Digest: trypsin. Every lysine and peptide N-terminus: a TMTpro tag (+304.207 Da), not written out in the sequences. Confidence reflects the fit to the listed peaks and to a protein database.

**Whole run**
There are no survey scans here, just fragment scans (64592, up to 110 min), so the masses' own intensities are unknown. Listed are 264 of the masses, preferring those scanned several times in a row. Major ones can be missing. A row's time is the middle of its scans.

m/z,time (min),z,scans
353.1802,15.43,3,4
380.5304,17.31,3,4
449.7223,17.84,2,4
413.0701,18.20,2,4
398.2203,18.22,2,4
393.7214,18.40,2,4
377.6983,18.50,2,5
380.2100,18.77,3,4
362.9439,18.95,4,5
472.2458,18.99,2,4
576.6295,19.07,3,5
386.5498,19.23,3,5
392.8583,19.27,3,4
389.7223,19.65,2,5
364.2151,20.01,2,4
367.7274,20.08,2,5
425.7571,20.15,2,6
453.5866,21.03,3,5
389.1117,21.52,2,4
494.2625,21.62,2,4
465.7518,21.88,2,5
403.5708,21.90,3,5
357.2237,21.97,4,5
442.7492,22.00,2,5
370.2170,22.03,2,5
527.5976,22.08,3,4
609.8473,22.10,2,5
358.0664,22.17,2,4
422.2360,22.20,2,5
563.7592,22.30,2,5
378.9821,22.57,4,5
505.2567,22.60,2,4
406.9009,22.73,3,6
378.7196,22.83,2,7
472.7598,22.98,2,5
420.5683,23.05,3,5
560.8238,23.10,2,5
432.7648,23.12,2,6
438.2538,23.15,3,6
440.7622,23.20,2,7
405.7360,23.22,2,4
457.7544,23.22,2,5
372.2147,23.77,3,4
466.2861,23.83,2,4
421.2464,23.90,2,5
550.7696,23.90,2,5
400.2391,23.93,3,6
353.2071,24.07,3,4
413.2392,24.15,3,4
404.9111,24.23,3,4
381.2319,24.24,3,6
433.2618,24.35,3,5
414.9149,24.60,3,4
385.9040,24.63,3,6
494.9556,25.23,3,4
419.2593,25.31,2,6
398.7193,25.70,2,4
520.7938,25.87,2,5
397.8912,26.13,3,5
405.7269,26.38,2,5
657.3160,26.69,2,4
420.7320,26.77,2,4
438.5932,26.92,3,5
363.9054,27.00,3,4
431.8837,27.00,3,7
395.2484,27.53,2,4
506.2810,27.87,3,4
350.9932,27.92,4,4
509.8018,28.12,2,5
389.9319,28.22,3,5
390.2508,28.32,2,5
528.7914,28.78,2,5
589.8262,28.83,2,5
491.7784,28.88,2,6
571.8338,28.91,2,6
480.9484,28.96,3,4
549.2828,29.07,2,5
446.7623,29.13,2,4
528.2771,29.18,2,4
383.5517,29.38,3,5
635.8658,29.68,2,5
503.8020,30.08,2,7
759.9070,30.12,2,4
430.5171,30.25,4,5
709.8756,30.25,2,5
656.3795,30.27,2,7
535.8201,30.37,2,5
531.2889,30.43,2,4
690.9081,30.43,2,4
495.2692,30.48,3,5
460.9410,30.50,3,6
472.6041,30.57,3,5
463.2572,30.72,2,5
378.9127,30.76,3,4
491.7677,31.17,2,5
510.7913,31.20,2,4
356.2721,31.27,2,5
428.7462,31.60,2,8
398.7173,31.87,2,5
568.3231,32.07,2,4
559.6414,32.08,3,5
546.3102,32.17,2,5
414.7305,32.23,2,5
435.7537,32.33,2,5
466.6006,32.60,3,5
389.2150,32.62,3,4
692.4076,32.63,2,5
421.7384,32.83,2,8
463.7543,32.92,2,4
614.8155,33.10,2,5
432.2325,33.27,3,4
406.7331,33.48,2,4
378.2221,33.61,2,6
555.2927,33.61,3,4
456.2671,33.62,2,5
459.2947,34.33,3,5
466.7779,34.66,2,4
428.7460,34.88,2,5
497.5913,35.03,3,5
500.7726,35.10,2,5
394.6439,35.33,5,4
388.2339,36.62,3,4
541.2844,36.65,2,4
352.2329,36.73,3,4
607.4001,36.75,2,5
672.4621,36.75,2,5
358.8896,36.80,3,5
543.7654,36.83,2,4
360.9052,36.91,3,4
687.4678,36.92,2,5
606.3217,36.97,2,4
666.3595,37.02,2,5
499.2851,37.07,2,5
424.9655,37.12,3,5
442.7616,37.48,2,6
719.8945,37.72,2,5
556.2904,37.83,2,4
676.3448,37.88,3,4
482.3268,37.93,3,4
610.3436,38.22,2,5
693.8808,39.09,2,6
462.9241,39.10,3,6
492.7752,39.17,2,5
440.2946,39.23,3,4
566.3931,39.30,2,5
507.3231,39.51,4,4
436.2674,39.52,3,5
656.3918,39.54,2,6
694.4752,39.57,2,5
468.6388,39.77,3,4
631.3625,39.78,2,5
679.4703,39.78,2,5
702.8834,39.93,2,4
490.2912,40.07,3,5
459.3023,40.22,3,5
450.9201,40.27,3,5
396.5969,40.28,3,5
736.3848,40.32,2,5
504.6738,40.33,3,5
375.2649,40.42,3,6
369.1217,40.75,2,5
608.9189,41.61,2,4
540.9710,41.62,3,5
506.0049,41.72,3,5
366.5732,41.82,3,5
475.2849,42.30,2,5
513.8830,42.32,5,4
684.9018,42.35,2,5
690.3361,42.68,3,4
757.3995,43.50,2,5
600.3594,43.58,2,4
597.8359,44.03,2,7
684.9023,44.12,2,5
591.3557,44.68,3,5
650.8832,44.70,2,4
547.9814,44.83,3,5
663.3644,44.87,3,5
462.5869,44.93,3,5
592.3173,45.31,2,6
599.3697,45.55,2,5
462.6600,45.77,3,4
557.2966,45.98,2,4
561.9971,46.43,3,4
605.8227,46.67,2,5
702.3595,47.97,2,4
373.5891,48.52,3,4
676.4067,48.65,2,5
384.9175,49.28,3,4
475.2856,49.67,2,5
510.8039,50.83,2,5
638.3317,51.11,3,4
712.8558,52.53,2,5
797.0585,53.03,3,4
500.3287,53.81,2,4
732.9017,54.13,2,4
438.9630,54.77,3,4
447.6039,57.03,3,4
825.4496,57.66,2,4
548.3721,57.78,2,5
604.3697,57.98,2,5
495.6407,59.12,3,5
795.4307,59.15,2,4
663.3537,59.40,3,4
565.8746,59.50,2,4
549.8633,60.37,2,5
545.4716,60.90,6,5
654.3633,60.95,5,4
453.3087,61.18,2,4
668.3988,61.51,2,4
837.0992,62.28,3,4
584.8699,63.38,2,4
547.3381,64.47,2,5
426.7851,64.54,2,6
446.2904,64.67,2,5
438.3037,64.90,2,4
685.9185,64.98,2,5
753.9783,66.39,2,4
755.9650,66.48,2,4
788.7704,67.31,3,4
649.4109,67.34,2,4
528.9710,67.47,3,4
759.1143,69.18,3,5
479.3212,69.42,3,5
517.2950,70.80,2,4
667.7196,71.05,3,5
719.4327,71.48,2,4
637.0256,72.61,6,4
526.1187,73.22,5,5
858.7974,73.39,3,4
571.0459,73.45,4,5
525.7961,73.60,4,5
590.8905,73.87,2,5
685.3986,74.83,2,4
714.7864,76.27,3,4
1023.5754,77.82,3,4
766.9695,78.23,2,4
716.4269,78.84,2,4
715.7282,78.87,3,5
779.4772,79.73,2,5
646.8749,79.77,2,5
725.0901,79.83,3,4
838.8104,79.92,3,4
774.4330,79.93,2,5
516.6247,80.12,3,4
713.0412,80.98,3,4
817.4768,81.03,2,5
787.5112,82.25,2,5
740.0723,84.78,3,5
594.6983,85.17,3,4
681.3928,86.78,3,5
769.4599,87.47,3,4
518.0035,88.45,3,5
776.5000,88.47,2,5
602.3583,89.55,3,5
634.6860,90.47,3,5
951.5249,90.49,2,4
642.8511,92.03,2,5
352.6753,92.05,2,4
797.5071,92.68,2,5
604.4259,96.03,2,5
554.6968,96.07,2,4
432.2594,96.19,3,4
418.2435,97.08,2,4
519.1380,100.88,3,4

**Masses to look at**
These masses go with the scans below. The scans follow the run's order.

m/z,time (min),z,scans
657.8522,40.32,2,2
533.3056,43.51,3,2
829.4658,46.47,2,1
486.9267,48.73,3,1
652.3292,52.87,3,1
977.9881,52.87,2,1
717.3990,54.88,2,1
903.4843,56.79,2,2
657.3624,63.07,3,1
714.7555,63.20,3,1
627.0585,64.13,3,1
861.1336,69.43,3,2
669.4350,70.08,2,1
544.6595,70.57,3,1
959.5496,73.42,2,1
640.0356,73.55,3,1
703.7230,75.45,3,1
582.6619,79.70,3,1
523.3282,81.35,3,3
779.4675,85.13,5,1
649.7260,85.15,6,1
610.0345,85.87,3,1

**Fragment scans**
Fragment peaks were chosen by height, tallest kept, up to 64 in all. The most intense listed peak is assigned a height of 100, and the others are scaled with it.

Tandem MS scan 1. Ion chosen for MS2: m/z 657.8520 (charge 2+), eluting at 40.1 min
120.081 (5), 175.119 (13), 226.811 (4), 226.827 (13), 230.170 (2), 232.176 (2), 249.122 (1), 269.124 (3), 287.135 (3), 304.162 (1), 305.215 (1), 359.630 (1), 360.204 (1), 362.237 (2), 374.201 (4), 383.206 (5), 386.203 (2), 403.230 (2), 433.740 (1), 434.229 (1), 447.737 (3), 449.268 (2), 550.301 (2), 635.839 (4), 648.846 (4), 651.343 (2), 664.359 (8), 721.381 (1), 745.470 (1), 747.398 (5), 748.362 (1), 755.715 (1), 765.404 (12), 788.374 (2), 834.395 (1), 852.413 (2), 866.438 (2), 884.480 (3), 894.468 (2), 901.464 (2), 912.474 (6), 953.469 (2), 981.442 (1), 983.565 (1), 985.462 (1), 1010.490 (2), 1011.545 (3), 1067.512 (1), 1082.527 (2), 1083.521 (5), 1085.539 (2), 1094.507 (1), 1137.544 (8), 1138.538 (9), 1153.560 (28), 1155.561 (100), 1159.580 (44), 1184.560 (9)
Match: GSTNTFVER
Assignment confidence: confident
Marked peaks:
120.081: imm. F
175.119: y_1+
287.135: y_2-NH3+
304.162: y_2+
305.215: intact tag
362.237: b_1+
386.203: y_3-NH3+
403.230: y_3+
449.268: b_2+
550.301: y_4+
648.846: prec-H2O++
651.343: y_5+
664.359: b_4+
747.398: b_5-H2O+
748.362: y_6-NH3+
765.404: b_5+
866.438: y_7+
884.480: a_6+
894.468: b_6-H2O+
912.474: b_6+
953.469: y_8+
1011.545: b_7+

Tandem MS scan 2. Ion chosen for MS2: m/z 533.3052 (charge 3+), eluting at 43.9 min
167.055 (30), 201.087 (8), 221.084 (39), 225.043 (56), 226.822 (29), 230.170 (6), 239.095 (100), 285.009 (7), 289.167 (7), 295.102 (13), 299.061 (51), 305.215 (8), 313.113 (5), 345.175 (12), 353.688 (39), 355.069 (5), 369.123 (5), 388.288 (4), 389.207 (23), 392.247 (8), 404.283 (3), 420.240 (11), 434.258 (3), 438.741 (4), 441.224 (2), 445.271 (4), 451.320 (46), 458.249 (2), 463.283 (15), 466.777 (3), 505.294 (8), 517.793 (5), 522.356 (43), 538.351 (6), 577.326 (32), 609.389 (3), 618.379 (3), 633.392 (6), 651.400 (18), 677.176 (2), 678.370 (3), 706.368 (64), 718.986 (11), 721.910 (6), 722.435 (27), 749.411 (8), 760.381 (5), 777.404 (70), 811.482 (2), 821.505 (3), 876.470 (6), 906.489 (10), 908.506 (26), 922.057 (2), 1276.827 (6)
Match: SANEAVAEAK
Assignment confidence: confident
Marked peaks:
305.215: intact tag
392.247: b_1+
445.271: b_2-H2O+
451.320: y_1+
463.283: b_2+
522.356: y_2+
577.326: b_3+
633.392: y_3-H2O+
651.400: y_3+
678.370: a_4+
706.368: b_4+
722.435: y_4+
749.411: a_5+
760.381: b_5-NH3+
777.404: b_5+
821.505: y_5+
876.470: b_6+

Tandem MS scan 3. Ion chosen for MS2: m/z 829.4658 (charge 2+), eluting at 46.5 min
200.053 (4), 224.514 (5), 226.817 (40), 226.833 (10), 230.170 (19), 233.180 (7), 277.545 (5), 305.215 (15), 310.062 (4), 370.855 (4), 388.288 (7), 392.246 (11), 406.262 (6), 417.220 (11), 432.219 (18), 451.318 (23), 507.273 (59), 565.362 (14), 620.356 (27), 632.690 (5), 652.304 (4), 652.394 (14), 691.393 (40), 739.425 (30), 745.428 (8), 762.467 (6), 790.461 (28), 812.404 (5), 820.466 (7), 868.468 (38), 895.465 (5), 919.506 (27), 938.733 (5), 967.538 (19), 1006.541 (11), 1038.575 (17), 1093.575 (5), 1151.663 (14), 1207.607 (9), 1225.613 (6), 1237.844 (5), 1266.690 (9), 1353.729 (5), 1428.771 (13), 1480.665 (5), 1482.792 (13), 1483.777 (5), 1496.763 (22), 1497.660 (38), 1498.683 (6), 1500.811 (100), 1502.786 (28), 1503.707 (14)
Match: SDIAVESSNK
Assignment confidence: confident
Marked peaks:
305.215: intact tag
392.246: b_1+
451.318: y_1+
507.273: b_2+
565.362: y_2+
620.356: b_3+
652.394: y_3+
691.393: b_4+
739.425: y_4+
762.467: a_5+
790.461: b_5+
820.466: prec-H2O++
868.468: y_5+
919.506: b_6+
967.538: y_6+
1006.541: b_7+
1038.575: y_7+
1093.575: b_8+
1151.663: y_8+
1207.607: b_9+
1266.690: y_9+

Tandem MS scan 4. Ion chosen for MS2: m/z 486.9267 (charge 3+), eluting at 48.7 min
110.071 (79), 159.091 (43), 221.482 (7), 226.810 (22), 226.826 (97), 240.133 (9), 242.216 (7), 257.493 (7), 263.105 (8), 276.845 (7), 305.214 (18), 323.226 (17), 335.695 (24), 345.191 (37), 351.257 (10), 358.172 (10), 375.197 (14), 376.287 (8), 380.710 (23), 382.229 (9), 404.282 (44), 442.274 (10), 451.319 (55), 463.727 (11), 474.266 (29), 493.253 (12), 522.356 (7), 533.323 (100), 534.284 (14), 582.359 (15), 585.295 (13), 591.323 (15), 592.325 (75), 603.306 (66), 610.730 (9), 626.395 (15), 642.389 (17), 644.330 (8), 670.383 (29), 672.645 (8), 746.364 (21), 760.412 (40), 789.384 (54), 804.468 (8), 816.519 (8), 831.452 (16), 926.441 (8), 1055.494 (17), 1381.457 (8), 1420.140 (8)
Match: VEHWEVAER
Assignment confidence: confident
Marked peaks:
110.071: imm. H
159.091: imm. W
305.214: intact tag
335.695: b_3++
358.172: y_3-NH3+
375.197: y_3+
376.287: a_1+
404.282: b_1+
463.727: y_7++
474.266: y_4+
493.253: b_5++
533.323: b_2+
585.295: y_5-H2O+
603.306: y_5+
642.389: a_3+
670.383: b_3+
789.384: y_6+
926.441: y_7+
1055.494: y_8+

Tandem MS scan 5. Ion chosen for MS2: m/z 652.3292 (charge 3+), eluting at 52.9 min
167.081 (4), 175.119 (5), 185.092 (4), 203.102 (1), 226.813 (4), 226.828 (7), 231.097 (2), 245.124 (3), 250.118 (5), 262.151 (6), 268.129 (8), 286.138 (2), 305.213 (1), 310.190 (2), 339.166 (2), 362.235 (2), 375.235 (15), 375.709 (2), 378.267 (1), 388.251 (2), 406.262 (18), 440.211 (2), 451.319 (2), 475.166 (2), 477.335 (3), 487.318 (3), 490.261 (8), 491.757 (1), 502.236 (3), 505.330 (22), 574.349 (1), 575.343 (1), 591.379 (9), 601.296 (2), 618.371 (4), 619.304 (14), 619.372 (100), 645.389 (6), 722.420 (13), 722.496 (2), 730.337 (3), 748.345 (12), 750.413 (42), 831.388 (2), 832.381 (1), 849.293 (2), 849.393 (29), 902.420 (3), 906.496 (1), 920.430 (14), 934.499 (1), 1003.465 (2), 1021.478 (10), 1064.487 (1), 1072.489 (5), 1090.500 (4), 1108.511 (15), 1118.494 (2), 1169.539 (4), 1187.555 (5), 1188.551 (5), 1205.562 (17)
Match: TVNMPSTATEEDISR
Assignment confidence: confident
Marked peaks:
167.081: int(PS-H2O)
175.119: y_1+
185.092: int(PS)
203.102: int(TE-CO)
231.097: int(TE)
245.124: y_2-NH3+
262.151: y_2+
268.129: int(PST-H2O)
286.138: int(PST)
305.213: intact tag
375.235: y_3+
378.267: a_1+
406.262: b_1+
475.166: int(TEED)
477.335: a_2+
487.318: b_2-H2O+
490.261: y_4+
502.236: y_9-H2O++
505.330: b_2+
591.379: a_3+
601.296: y_5-H2O+
619.304: y_5+
619.372: b_3+
722.420: a_4+
730.337: y_6-H2O+
748.345: y_6+
750.413: b_4+
831.388: y_7-H2O+
849.393: y_7+
902.420: y_8-H2O+
920.430: y_8+
934.499: b_6+
1003.465: y_9-H2O+
1021.478: y_9+
1090.500: y_10-H2O+
1108.511: y_10+
1187.555: y_11-H2O+
1188.551: y_11-H2O+ 13C
1205.562: y_11+

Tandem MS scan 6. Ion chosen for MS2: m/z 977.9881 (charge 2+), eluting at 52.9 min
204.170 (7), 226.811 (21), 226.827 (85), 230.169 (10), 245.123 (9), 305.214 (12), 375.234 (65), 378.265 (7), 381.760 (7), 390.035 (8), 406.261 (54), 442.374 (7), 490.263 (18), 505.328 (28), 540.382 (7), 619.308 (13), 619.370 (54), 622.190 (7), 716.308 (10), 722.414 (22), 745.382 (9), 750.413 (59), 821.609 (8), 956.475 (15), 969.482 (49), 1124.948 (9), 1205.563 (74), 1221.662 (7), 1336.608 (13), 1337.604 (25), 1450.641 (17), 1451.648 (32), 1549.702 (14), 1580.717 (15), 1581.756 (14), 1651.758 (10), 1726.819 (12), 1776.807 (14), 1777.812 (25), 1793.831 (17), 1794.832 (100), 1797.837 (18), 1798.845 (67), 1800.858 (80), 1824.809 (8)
The same neutral mass as scan 5, at another charge and at about the same time. Shared peaks include scan 5's b_1+, b_2+, b_3+, b_4+, y_3+, y_4+, y_5+ and y_11+.
Match: TVNMPSTATEEDISR
Assignment confidence: confident
Marked peaks:
245.123: y_2-NH3+
305.214: intact tag
375.234: y_3+
378.265: a_1+
406.261: b_1+
490.263: y_4+
505.328: b_2+
619.308: y_5+
619.370: b_3+
722.414: a_4+
750.413: b_4+
969.482: prec-NH3++
1205.563: y_11+
1336.608: y_12+
1450.641: y_13+
1549.702: y_14+
1580.717: b_12+

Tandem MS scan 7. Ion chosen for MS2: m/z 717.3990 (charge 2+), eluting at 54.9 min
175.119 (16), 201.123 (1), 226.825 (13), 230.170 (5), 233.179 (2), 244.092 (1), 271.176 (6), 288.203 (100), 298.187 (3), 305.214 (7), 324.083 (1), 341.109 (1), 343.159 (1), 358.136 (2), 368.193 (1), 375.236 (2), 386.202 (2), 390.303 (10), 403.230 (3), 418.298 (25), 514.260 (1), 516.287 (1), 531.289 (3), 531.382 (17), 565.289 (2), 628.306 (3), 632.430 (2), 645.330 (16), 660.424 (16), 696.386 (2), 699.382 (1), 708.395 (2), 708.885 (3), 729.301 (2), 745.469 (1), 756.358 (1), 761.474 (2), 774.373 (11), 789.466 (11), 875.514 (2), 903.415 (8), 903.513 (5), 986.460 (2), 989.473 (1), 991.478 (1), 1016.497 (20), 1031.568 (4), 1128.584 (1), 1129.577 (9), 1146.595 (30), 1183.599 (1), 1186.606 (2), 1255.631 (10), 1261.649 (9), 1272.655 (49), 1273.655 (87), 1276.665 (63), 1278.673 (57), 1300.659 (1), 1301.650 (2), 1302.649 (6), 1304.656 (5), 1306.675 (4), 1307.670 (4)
Match: LIEENQDLR
Assignment confidence: confident
Marked peaks:
175.119: y_1+
244.092: int(EN)
271.176: y_2-NH3+
288.203: y_2+
305.214: intact tag
358.136: int(NQD)
386.202: y_3-NH3+
390.303: a_1+
403.230: y_3+
418.298: b_1+
514.260: y_4-NH3+
531.289: y_4+
531.382: b_2+
628.306: y_5-NH3+
632.430: a_3+
645.330: y_5+
660.424: b_3+
708.395: prec-H2O++
708.885: prec-NH3++
756.358: y_6-H2O+
761.474: a_4+
774.373: y_6+
789.466: b_4+
875.514: a_5+
903.415: y_7+
903.513: b_5+
1016.497: y_8+
1031.568: b_6+
1128.584: b_7-H2O+
1129.577: b_7-NH3+
1146.595: b_7+

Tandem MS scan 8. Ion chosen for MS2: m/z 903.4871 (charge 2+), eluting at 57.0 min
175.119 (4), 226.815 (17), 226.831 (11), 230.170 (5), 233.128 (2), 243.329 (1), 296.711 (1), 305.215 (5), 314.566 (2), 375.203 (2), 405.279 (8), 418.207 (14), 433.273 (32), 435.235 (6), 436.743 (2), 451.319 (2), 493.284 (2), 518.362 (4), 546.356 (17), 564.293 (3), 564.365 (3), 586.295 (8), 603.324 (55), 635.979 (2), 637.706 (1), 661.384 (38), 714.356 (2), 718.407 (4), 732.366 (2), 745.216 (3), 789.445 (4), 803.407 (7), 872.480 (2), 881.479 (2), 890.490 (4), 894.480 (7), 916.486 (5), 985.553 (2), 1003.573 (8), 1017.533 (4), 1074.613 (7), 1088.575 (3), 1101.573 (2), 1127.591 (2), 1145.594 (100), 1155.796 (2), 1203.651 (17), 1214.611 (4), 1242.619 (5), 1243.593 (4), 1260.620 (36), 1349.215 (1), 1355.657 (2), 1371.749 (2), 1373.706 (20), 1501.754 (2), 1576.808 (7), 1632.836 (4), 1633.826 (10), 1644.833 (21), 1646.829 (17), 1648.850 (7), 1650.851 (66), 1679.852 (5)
Match: QLN(deam)GATIAEPAPYR
Assignment confidence: confident
Marked peaks:
175.119: y_1+
305.215: intact tag
405.279: a_1+
418.207: y_3-NH3+
433.273: b_1+
435.235: y_3+
518.362: a_2+
546.356: b_2+
564.293: y_11-H2O++
586.295: y_5-NH3+
603.324: y_5+
661.384: b_3+
714.356: y_6-H2O+
718.407: b_4+
732.366: y_6+
789.445: b_5+
803.407: y_7+
872.480: b_6-H2O+
890.490: b_6+
894.480: prec-H2O++
916.486: y_8+
1003.573: b_7+
1017.533: y_9+
1074.613: b_8+
1088.575: y_10+
1127.591: y_11-H2O+
1145.594: y_11+
1203.651: b_9+
1242.619: y_12-H2O+
1243.593: y_12-NH3+
1260.620: y_12+
1371.749: b_11+
1373.706: y_13+

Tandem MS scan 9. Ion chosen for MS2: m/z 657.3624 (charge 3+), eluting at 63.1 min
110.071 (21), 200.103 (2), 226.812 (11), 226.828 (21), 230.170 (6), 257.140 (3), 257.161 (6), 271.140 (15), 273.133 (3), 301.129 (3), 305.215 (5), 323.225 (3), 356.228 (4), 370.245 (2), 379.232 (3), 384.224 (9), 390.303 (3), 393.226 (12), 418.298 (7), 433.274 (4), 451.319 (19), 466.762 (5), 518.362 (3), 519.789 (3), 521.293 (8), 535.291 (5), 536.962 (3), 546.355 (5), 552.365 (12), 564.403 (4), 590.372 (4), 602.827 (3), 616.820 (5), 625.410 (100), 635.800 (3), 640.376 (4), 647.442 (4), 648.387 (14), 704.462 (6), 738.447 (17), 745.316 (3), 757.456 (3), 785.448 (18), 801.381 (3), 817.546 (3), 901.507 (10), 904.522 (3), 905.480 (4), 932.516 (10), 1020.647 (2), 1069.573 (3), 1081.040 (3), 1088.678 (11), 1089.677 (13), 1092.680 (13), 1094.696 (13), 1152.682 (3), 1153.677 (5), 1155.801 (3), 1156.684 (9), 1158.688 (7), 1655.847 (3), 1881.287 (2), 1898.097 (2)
Match: LTEHFHYWTK
Assignment confidence: confident
Marked peaks:
110.071: imm. H
305.215: intact tag
384.224: b_4-H2O++
390.303: a_1+
393.226: b_4++
418.298: b_1+
451.319: y_1+
466.762: b_5++
519.789: y_5++
535.291: b_6++
552.365: y_2+
616.820: b_7++
648.387: b_3+
738.447: y_3+
757.456: a_4+
785.448: b_4+
901.507: y_4+
904.522: a_5+
932.516: b_5+
1069.573: b_6+

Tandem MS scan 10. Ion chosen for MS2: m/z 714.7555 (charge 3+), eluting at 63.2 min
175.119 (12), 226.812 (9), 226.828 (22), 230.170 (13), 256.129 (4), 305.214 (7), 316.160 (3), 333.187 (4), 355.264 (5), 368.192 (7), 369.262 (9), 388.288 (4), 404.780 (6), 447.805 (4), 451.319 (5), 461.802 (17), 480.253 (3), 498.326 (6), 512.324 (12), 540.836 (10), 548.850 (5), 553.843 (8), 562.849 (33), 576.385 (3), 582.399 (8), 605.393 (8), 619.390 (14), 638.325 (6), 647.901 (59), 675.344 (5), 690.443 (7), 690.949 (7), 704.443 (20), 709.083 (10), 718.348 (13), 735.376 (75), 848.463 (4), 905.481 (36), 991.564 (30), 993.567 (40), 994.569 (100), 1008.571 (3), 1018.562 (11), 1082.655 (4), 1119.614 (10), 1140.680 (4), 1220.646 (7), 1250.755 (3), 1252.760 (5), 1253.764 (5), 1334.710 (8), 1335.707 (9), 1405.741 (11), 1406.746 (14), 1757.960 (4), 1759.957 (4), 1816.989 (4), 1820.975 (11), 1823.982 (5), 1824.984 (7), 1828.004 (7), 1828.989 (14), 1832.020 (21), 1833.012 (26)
Match: KANTTIGIPGTFSAR
Assignment confidence: confident
Marked peaks:
175.119: y_1+
256.129: int(PGT)
305.214: intact tag
316.160: y_3-NH3+
333.187: y_3+
368.192: y_7++
369.262: b_1++
404.780: b_2++
461.802: b_3++
480.253: y_4+
512.324: b_4++
553.843: b_5-H2O++
562.849: b_5++
619.390: b_6++
638.325: y_6+
647.901: b_7++
704.443: b_8++
709.083: prec-NH3+++
718.348: y_7-NH3+
735.376: y_7+
848.463: y_8+
905.481: y_9+
1018.562: y_10+
1119.614: y_11+
1334.710: y_13+
1335.707: y_13+ 13C
1405.741: y_14+
1406.746: y_14+ 13C

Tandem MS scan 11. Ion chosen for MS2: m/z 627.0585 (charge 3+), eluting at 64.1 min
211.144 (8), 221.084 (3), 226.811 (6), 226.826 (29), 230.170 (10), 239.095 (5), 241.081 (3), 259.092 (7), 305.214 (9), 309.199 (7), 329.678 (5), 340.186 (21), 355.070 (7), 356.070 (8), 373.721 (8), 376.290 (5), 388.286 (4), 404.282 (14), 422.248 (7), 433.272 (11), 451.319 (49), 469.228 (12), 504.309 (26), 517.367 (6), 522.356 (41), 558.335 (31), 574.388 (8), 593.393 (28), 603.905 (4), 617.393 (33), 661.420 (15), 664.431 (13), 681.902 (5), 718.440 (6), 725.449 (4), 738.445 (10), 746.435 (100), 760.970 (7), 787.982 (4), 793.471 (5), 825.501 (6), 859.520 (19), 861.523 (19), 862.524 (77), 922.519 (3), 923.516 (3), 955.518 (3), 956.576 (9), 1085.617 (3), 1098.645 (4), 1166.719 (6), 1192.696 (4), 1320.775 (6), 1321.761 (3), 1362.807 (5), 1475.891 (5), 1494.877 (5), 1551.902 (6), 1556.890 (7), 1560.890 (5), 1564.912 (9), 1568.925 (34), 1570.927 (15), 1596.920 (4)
Match: VLGLSKDQALAR
Assignment confidence: fairly confident
Marked peaks:
305.214: intact tag
376.290: a_1+
404.282: b_1+
517.367: b_2+
558.335: y_5+
574.388: b_3+
603.905: b_6++
661.420: b_7++
681.902: y_10++
725.449: b_8++
738.445: y_11++
760.970: b_9++
1192.696: y_8+
1362.807: y_10+
1475.891: y_11+

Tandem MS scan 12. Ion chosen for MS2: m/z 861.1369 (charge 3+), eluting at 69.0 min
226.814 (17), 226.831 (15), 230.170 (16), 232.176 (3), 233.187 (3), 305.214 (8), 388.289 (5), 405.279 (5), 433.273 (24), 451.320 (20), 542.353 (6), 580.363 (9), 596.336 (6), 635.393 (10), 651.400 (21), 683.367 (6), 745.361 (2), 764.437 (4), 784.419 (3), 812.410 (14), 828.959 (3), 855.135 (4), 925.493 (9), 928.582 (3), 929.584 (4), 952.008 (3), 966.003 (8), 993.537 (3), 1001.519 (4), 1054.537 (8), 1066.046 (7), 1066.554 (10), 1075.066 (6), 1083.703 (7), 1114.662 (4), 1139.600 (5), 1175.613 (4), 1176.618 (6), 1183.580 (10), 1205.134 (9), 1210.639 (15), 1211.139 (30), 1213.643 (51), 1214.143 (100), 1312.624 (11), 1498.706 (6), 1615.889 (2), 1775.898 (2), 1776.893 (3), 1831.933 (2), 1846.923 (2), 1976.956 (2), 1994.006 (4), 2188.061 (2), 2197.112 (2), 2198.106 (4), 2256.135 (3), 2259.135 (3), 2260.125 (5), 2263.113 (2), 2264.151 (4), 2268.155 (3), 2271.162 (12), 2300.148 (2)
Match: QYSELEEEWKAEK
Assignment confidence: confident
Marked peaks:
305.214: intact tag
405.279: a_1+
433.273: b_1+
451.320: y_1+
542.353: y_4++
580.363: y_2+
596.336: b_2+
635.393: y_5++
651.400: y_3+
683.367: b_3+
764.437: y_7++
784.419: a_4+
812.410: b_4+
828.959: y_8++
855.135: prec-H2O+++
925.493: b_5+
966.003: b_10++
993.537: y_11++
1001.519: b_11++
1054.537: b_6+
1066.046: b_12++
1066.554: y_12-NH3++
1075.066: y_12++
1083.703: y_4+
1183.580: b_7+
1312.624: b_8+
1498.706: b_9+

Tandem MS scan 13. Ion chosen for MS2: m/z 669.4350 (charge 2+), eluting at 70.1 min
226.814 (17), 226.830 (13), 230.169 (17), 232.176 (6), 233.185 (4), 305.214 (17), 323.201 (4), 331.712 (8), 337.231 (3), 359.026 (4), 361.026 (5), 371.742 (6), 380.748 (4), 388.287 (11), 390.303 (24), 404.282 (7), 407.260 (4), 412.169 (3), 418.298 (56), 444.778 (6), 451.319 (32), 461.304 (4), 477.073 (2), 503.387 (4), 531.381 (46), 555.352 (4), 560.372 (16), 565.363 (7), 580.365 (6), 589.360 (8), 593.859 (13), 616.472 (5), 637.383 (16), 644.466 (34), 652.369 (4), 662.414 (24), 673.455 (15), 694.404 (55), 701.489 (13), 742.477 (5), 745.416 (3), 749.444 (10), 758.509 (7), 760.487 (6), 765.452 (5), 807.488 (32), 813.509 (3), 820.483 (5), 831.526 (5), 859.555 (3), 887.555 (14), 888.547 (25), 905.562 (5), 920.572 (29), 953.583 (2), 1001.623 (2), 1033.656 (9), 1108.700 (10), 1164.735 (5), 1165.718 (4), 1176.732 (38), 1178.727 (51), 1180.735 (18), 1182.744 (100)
Match: LLLGGEK
Assignment confidence: confident
Marked peaks:
305.214: intact tag
390.303: a_1+
418.298: b_1+
451.319: y_1+
503.387: a_2+
531.381: b_2+
580.365: y_2+
616.472: a_3+
637.383: y_3+
644.466: b_3+
694.404: y_4+
701.489: b_4+
758.509: b_5+
807.488: y_5+
859.555: a_6+
887.555: b_6+
920.572: y_6+

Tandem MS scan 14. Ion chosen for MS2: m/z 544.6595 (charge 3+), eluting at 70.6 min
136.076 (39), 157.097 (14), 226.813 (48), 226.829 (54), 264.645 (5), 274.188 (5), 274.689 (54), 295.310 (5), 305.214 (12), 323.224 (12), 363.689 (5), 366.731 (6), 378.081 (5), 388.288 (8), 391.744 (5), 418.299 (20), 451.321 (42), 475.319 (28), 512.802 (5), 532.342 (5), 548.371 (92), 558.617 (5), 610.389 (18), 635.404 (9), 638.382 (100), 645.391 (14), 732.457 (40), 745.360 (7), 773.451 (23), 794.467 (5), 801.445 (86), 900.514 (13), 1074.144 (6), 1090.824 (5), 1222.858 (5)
Match: LGYYVPSPK
Assignment confidence: confident
Marked peaks:
136.076: imm. Y
274.689: y_2++
305.214: intact tag
366.731: y_4++
418.299: b_1+
451.321: y_1+
475.319: b_2+
548.371: y_2+
610.389: a_3+
635.404: y_3+
638.382: b_3+
732.457: y_4+
773.451: a_4+
801.445: b_4+
900.514: b_5+

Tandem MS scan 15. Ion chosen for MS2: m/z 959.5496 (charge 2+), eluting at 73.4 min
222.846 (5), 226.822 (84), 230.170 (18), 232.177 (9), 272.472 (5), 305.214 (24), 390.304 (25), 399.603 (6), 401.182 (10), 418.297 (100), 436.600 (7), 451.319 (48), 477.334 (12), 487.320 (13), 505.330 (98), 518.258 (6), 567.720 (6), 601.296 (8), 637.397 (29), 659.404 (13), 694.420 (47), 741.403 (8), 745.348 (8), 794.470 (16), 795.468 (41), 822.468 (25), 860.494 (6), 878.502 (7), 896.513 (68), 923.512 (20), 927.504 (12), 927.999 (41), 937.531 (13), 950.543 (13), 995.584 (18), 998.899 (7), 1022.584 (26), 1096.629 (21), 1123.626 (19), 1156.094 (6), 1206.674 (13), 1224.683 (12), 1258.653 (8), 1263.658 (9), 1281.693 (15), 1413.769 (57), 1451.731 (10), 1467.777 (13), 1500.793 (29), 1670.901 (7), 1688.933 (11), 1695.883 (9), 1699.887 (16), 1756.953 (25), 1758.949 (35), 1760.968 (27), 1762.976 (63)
Match: LSPGYTVTTGWK
Assignment confidence: confident
Marked peaks:
305.214: intact tag
390.304: a_1+
418.297: b_1+
451.319: y_1+
477.334: a_2+
487.320: b_2-H2O+
505.330: b_2+
518.258: int(PGYTV)
637.397: y_2+
659.404: b_4+
694.420: y_3+
794.470: a_5+
795.468: y_4+
822.468: b_5+
878.502: y_5-H2O+
896.513: y_5+
923.512: b_6+
950.543: prec-H2O++
995.584: y_6+
1022.584: b_7+
1096.629: y_7+
1123.626: b_8+
1206.674: b_9-H2O+
1224.683: b_9+
1281.693: b_10+
1413.769: y_10+
1467.777: b_11+
1500.793: y_11+

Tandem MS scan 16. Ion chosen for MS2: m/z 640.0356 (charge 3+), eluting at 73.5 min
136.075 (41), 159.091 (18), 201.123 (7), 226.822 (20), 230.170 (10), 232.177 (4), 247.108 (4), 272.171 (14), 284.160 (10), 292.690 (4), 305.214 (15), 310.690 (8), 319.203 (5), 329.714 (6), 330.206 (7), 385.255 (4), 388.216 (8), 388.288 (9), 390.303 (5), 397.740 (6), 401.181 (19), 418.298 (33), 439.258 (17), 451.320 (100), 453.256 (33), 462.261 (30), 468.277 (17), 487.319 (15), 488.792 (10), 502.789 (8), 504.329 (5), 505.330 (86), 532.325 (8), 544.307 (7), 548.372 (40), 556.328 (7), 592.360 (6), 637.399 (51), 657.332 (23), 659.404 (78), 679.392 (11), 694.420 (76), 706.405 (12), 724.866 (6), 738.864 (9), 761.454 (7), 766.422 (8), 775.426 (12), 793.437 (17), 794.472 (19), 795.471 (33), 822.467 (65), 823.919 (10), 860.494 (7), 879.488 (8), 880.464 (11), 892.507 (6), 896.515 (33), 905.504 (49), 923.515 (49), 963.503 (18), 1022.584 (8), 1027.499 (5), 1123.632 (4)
The same neutral mass as scan 15, at another charge and at about the same time. Recurring here: scan 15's b_6+, b_7+, b_8+, y_1+, y_2+, y_3+, y_4+ and y_5+.
Match: LSPGYTVTTGWK
Assignment confidence: confident
Marked peaks:
136.075: imm. Y
159.091: imm. W
201.123: int(TV)
305.214: intact tag
310.690: y_2-NH3++
319.203: y_2++
390.303: a_1+
418.298: b_1+
451.320: y_1+
487.319: b_2-H2O+
505.330: b_2+
637.399: y_2+
659.404: b_4+
694.420: y_3+
794.472: a_5+
795.471: y_4+
822.467: b_5+
879.488: y_5-NH3+
896.515: y_5+
905.504: b_6-H2O+
923.515: b_6+
1022.584: b_7+
1123.632: b_8+

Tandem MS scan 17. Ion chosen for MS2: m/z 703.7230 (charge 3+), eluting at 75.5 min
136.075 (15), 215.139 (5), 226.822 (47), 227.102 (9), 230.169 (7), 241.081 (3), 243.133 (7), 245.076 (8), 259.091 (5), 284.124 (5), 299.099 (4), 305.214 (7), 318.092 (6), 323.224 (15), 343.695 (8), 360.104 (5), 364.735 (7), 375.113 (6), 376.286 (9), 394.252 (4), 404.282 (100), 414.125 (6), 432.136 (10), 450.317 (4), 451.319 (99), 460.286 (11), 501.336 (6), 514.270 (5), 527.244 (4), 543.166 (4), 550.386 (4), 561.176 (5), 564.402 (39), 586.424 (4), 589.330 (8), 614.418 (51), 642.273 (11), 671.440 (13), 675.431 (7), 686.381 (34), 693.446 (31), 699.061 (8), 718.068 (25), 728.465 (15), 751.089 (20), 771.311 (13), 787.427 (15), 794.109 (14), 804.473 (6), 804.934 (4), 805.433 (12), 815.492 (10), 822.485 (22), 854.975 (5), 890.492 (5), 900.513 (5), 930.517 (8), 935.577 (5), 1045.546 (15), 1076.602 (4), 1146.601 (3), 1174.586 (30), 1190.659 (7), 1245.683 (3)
Match: VPIGGSDDELEELK
Assignment confidence: confident
Marked peaks:
215.139: int(EL-CO)
241.081: int(EE-H2O)
243.133: int(EL)
245.076: int(DE)
259.091: int(EE)
305.214: intact tag
318.092: int(SDD)
360.104: int(DDE)
375.113: int(GSDD)
376.286: a_1+
404.282: b_1+
451.319: y_1+
501.336: b_2+
527.244: int(PIGGSD)
564.402: y_2+
586.424: a_3+
614.418: b_3+
671.440: b_4+
675.431: y_3-H2O+
693.446: y_3+
728.465: b_5+
804.473: y_4-H2O+
815.492: b_6+
822.485: y_4+
930.517: b_7+
935.577: y_5+
1045.546: b_8+
1174.586: b_9+

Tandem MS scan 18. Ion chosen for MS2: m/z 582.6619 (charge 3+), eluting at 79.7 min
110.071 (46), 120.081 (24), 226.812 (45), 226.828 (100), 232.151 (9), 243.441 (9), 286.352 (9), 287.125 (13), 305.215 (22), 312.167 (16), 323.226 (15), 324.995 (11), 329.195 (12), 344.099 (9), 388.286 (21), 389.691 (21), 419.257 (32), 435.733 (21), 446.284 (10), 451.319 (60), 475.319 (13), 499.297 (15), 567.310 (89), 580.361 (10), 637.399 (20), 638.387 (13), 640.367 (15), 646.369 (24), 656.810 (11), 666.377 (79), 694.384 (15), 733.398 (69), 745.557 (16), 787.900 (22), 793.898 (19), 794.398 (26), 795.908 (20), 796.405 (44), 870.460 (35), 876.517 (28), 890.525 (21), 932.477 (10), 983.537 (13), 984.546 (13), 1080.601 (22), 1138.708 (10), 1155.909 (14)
Match: FDVPLHSFGIGPR
Assignment confidence: fairly confident
Marked peaks:
110.071: imm. H
120.081: imm. F
305.215: intact tag
312.167: y_3-NH3+
329.195: y_3+
435.733: y_8++
499.297: y_5+
567.310: b_2+
638.387: a_3+
646.369: y_6+
666.377: b_3+
733.398: y_7+
870.460: y_8+
876.517: b_5+
983.537: y_9+
984.546: y_9+ 13C
1080.601: y_10+

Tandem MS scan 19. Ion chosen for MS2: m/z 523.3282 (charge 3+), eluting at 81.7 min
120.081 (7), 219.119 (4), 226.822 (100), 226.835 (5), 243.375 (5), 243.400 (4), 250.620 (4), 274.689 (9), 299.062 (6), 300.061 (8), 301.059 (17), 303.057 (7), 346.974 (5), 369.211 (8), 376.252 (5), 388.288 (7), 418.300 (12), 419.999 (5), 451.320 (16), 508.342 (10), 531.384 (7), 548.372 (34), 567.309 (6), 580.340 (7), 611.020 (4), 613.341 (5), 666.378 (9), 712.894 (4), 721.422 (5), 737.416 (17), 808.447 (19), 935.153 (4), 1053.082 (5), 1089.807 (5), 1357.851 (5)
Match: DFVAAVLPK
Assignment confidence: confident
Marked peaks:
120.081: imm. F
274.689: y_2++
451.320: y_1+
548.372: y_2+
567.309: b_2+
666.378: b_3+
737.416: b_4+
808.447: b_5+

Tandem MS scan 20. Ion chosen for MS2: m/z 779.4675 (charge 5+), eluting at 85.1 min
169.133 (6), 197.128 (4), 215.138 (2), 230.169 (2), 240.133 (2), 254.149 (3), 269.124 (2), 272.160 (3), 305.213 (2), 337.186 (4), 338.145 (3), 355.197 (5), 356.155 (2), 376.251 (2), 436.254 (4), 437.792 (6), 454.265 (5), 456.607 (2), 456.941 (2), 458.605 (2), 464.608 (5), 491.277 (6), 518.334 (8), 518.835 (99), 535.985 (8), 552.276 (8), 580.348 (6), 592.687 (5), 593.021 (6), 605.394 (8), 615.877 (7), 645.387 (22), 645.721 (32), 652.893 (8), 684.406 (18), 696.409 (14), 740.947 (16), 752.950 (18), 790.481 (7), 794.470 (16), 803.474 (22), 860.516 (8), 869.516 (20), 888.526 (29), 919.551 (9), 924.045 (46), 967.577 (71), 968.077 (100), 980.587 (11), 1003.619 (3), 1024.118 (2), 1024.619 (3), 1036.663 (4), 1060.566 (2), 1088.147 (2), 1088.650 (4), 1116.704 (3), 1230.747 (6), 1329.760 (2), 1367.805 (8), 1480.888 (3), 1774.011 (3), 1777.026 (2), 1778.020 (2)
Match: ADIKPGNSLTLGAIPVGTVIHNIELRPGK
Assignment confidence: confident
Marked peaks:
169.133: int(PV-CO)
197.128: int(PV)
215.138: int(LT)
254.149: int(PVG)
269.124: int(PGN)
272.160: int(TLG)
305.213: intact tag
355.197: int(PVGT)
356.155: int(PGNS)
376.251: b_1+
437.792: y_5++
454.265: int(PVGTV)
456.607: y_9+++
456.941: y_9+++ 13C
491.277: b_2+
518.835: b_4++
605.394: y_3+
615.877: y_8++
645.387: y_15+++
645.721: y_15+++ 13C
652.893: b_7++
684.406: y_9++
696.409: b_8++
740.947: y_10++
752.950: b_9++
790.481: y_11++
794.470: b_10-H2O++
803.474: b_10++
860.516: y_13-H2O++
869.516: y_13++
888.526: b_12++
924.045: b_13++
967.577: y_15++
968.077: y_15++ 13C
980.587: b_14++
1003.619: y_6+
1024.118: y_16++
1024.619: y_16++ 13C
1036.663: b_4+
1088.147: y_18++
1088.650: y_18++ 13C
1116.704: y_7+
1230.747: y_8+
1367.805: y_9+
1480.888: y_10+

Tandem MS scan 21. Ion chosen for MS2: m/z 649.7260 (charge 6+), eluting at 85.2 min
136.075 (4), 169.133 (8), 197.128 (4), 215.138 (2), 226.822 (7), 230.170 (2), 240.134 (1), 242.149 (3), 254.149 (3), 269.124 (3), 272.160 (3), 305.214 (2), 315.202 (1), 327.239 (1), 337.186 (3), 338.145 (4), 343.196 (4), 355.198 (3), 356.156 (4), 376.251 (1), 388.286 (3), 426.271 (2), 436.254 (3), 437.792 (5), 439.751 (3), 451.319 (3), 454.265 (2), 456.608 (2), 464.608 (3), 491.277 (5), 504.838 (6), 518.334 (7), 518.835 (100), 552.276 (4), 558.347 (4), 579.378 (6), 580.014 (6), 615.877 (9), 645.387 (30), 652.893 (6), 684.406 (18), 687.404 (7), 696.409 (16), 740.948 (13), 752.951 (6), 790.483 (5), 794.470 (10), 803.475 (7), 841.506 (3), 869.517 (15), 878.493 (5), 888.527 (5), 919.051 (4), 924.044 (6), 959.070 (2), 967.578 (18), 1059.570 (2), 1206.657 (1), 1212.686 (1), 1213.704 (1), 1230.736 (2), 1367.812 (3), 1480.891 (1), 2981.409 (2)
Same neutral mass as scan 20, at another charge and at about the same time. Shared peaks include scan 20's y_9++, y_9+++, y_10+, y_10++, y_11++, y_13++, y_15++ and y_15+++.
Match: ADIKPGNSLTLGAIPVGTVIHNIELRPGK
Assignment confidence: confident
Marked peaks:
169.133: int(PV-CO)
197.128: int(PV)
215.138: int(LT)
242.149: int(LGA)
254.149: int(PVG)
269.124: int(PGN)
272.160: int(TLG)
305.214: intact tag
343.196: int(TLGA)
355.198: int(PVGT)
356.156: int(PGNS)
376.251: b_1+
437.792: y_5++
451.319: y_1+
454.265: int(PVGTV)
456.608: y_9+++
491.277: b_2+
518.835: b_4++
580.014: y_13+++
615.877: y_8++
645.387: y_15+++
652.893: b_7++
684.406: y_9++
687.404: b_8-H2O++
696.409: b_8++
740.948: y_10++
752.951: b_9++
790.483: y_11++
794.470: b_10-H2O++
803.475: b_10++
869.517: y_13++
888.527: b_12++
919.051: y_14++
924.044: b_13++
959.070: y_15-NH3++
967.578: y_15++
1230.736: y_8+
1367.812: y_9+
1480.891: y_10+

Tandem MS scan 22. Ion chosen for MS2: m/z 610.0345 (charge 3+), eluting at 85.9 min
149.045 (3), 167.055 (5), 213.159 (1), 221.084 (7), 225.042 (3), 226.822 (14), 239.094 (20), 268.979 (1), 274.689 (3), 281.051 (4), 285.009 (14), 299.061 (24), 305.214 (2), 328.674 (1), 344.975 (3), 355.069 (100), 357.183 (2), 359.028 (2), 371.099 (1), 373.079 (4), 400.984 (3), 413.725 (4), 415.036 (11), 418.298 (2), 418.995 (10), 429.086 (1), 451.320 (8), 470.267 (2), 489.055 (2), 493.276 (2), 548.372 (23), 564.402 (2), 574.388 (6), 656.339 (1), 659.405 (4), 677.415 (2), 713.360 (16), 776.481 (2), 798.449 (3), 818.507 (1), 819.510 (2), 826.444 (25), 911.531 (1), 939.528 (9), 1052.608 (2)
Match: GMYGLILVEPK
Assignment confidence: confident
Marked peaks:
274.689: y_2++
305.214: intact tag
451.320: y_1+
493.276: b_2+
548.372: y_2+
656.339: b_3+
659.405: y_3-H2O+
677.415: y_3+
713.360: b_4+
776.481: y_4+
798.449: a_5+
826.444: b_5+
911.531: a_6+
939.528: b_6+
1052.608: b_7+

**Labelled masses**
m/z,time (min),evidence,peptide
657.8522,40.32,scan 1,GSTNTFVER
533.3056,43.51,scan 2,SANEAVAEAK
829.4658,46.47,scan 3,SDIAVESSNK
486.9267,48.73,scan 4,VEHWEVAER
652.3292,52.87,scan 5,TVNMPSTATEEDISR
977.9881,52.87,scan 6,TVNMPSTATEEDISR
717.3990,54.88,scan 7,LIEENQDLR
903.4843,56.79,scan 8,QLN(deam)GATIAEPAPYR
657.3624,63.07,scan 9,LTEHFHYWTK
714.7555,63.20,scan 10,KANTTIGIPGTFSAR
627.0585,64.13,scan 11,VLGLSKDQALAR
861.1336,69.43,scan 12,QYSELEEEWKAEK
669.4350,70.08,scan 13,LLLGGEK
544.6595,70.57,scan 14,LGYYVPSPK
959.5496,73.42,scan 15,LSPGYTVTTGWK
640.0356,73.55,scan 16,LSPGYTVTTGWK
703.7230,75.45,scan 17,VPIGGSDDELEELK
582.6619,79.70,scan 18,FDVPLHSFGIGPR
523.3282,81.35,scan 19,DFVAAVLPK
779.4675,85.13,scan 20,ADIKPGNSLTLGAIPVGTVIHNIELRPGK
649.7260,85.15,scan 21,ADIKPGNSLTLGAIPVGTVIHNIELRPGK
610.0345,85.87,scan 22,GMYGLILVEPK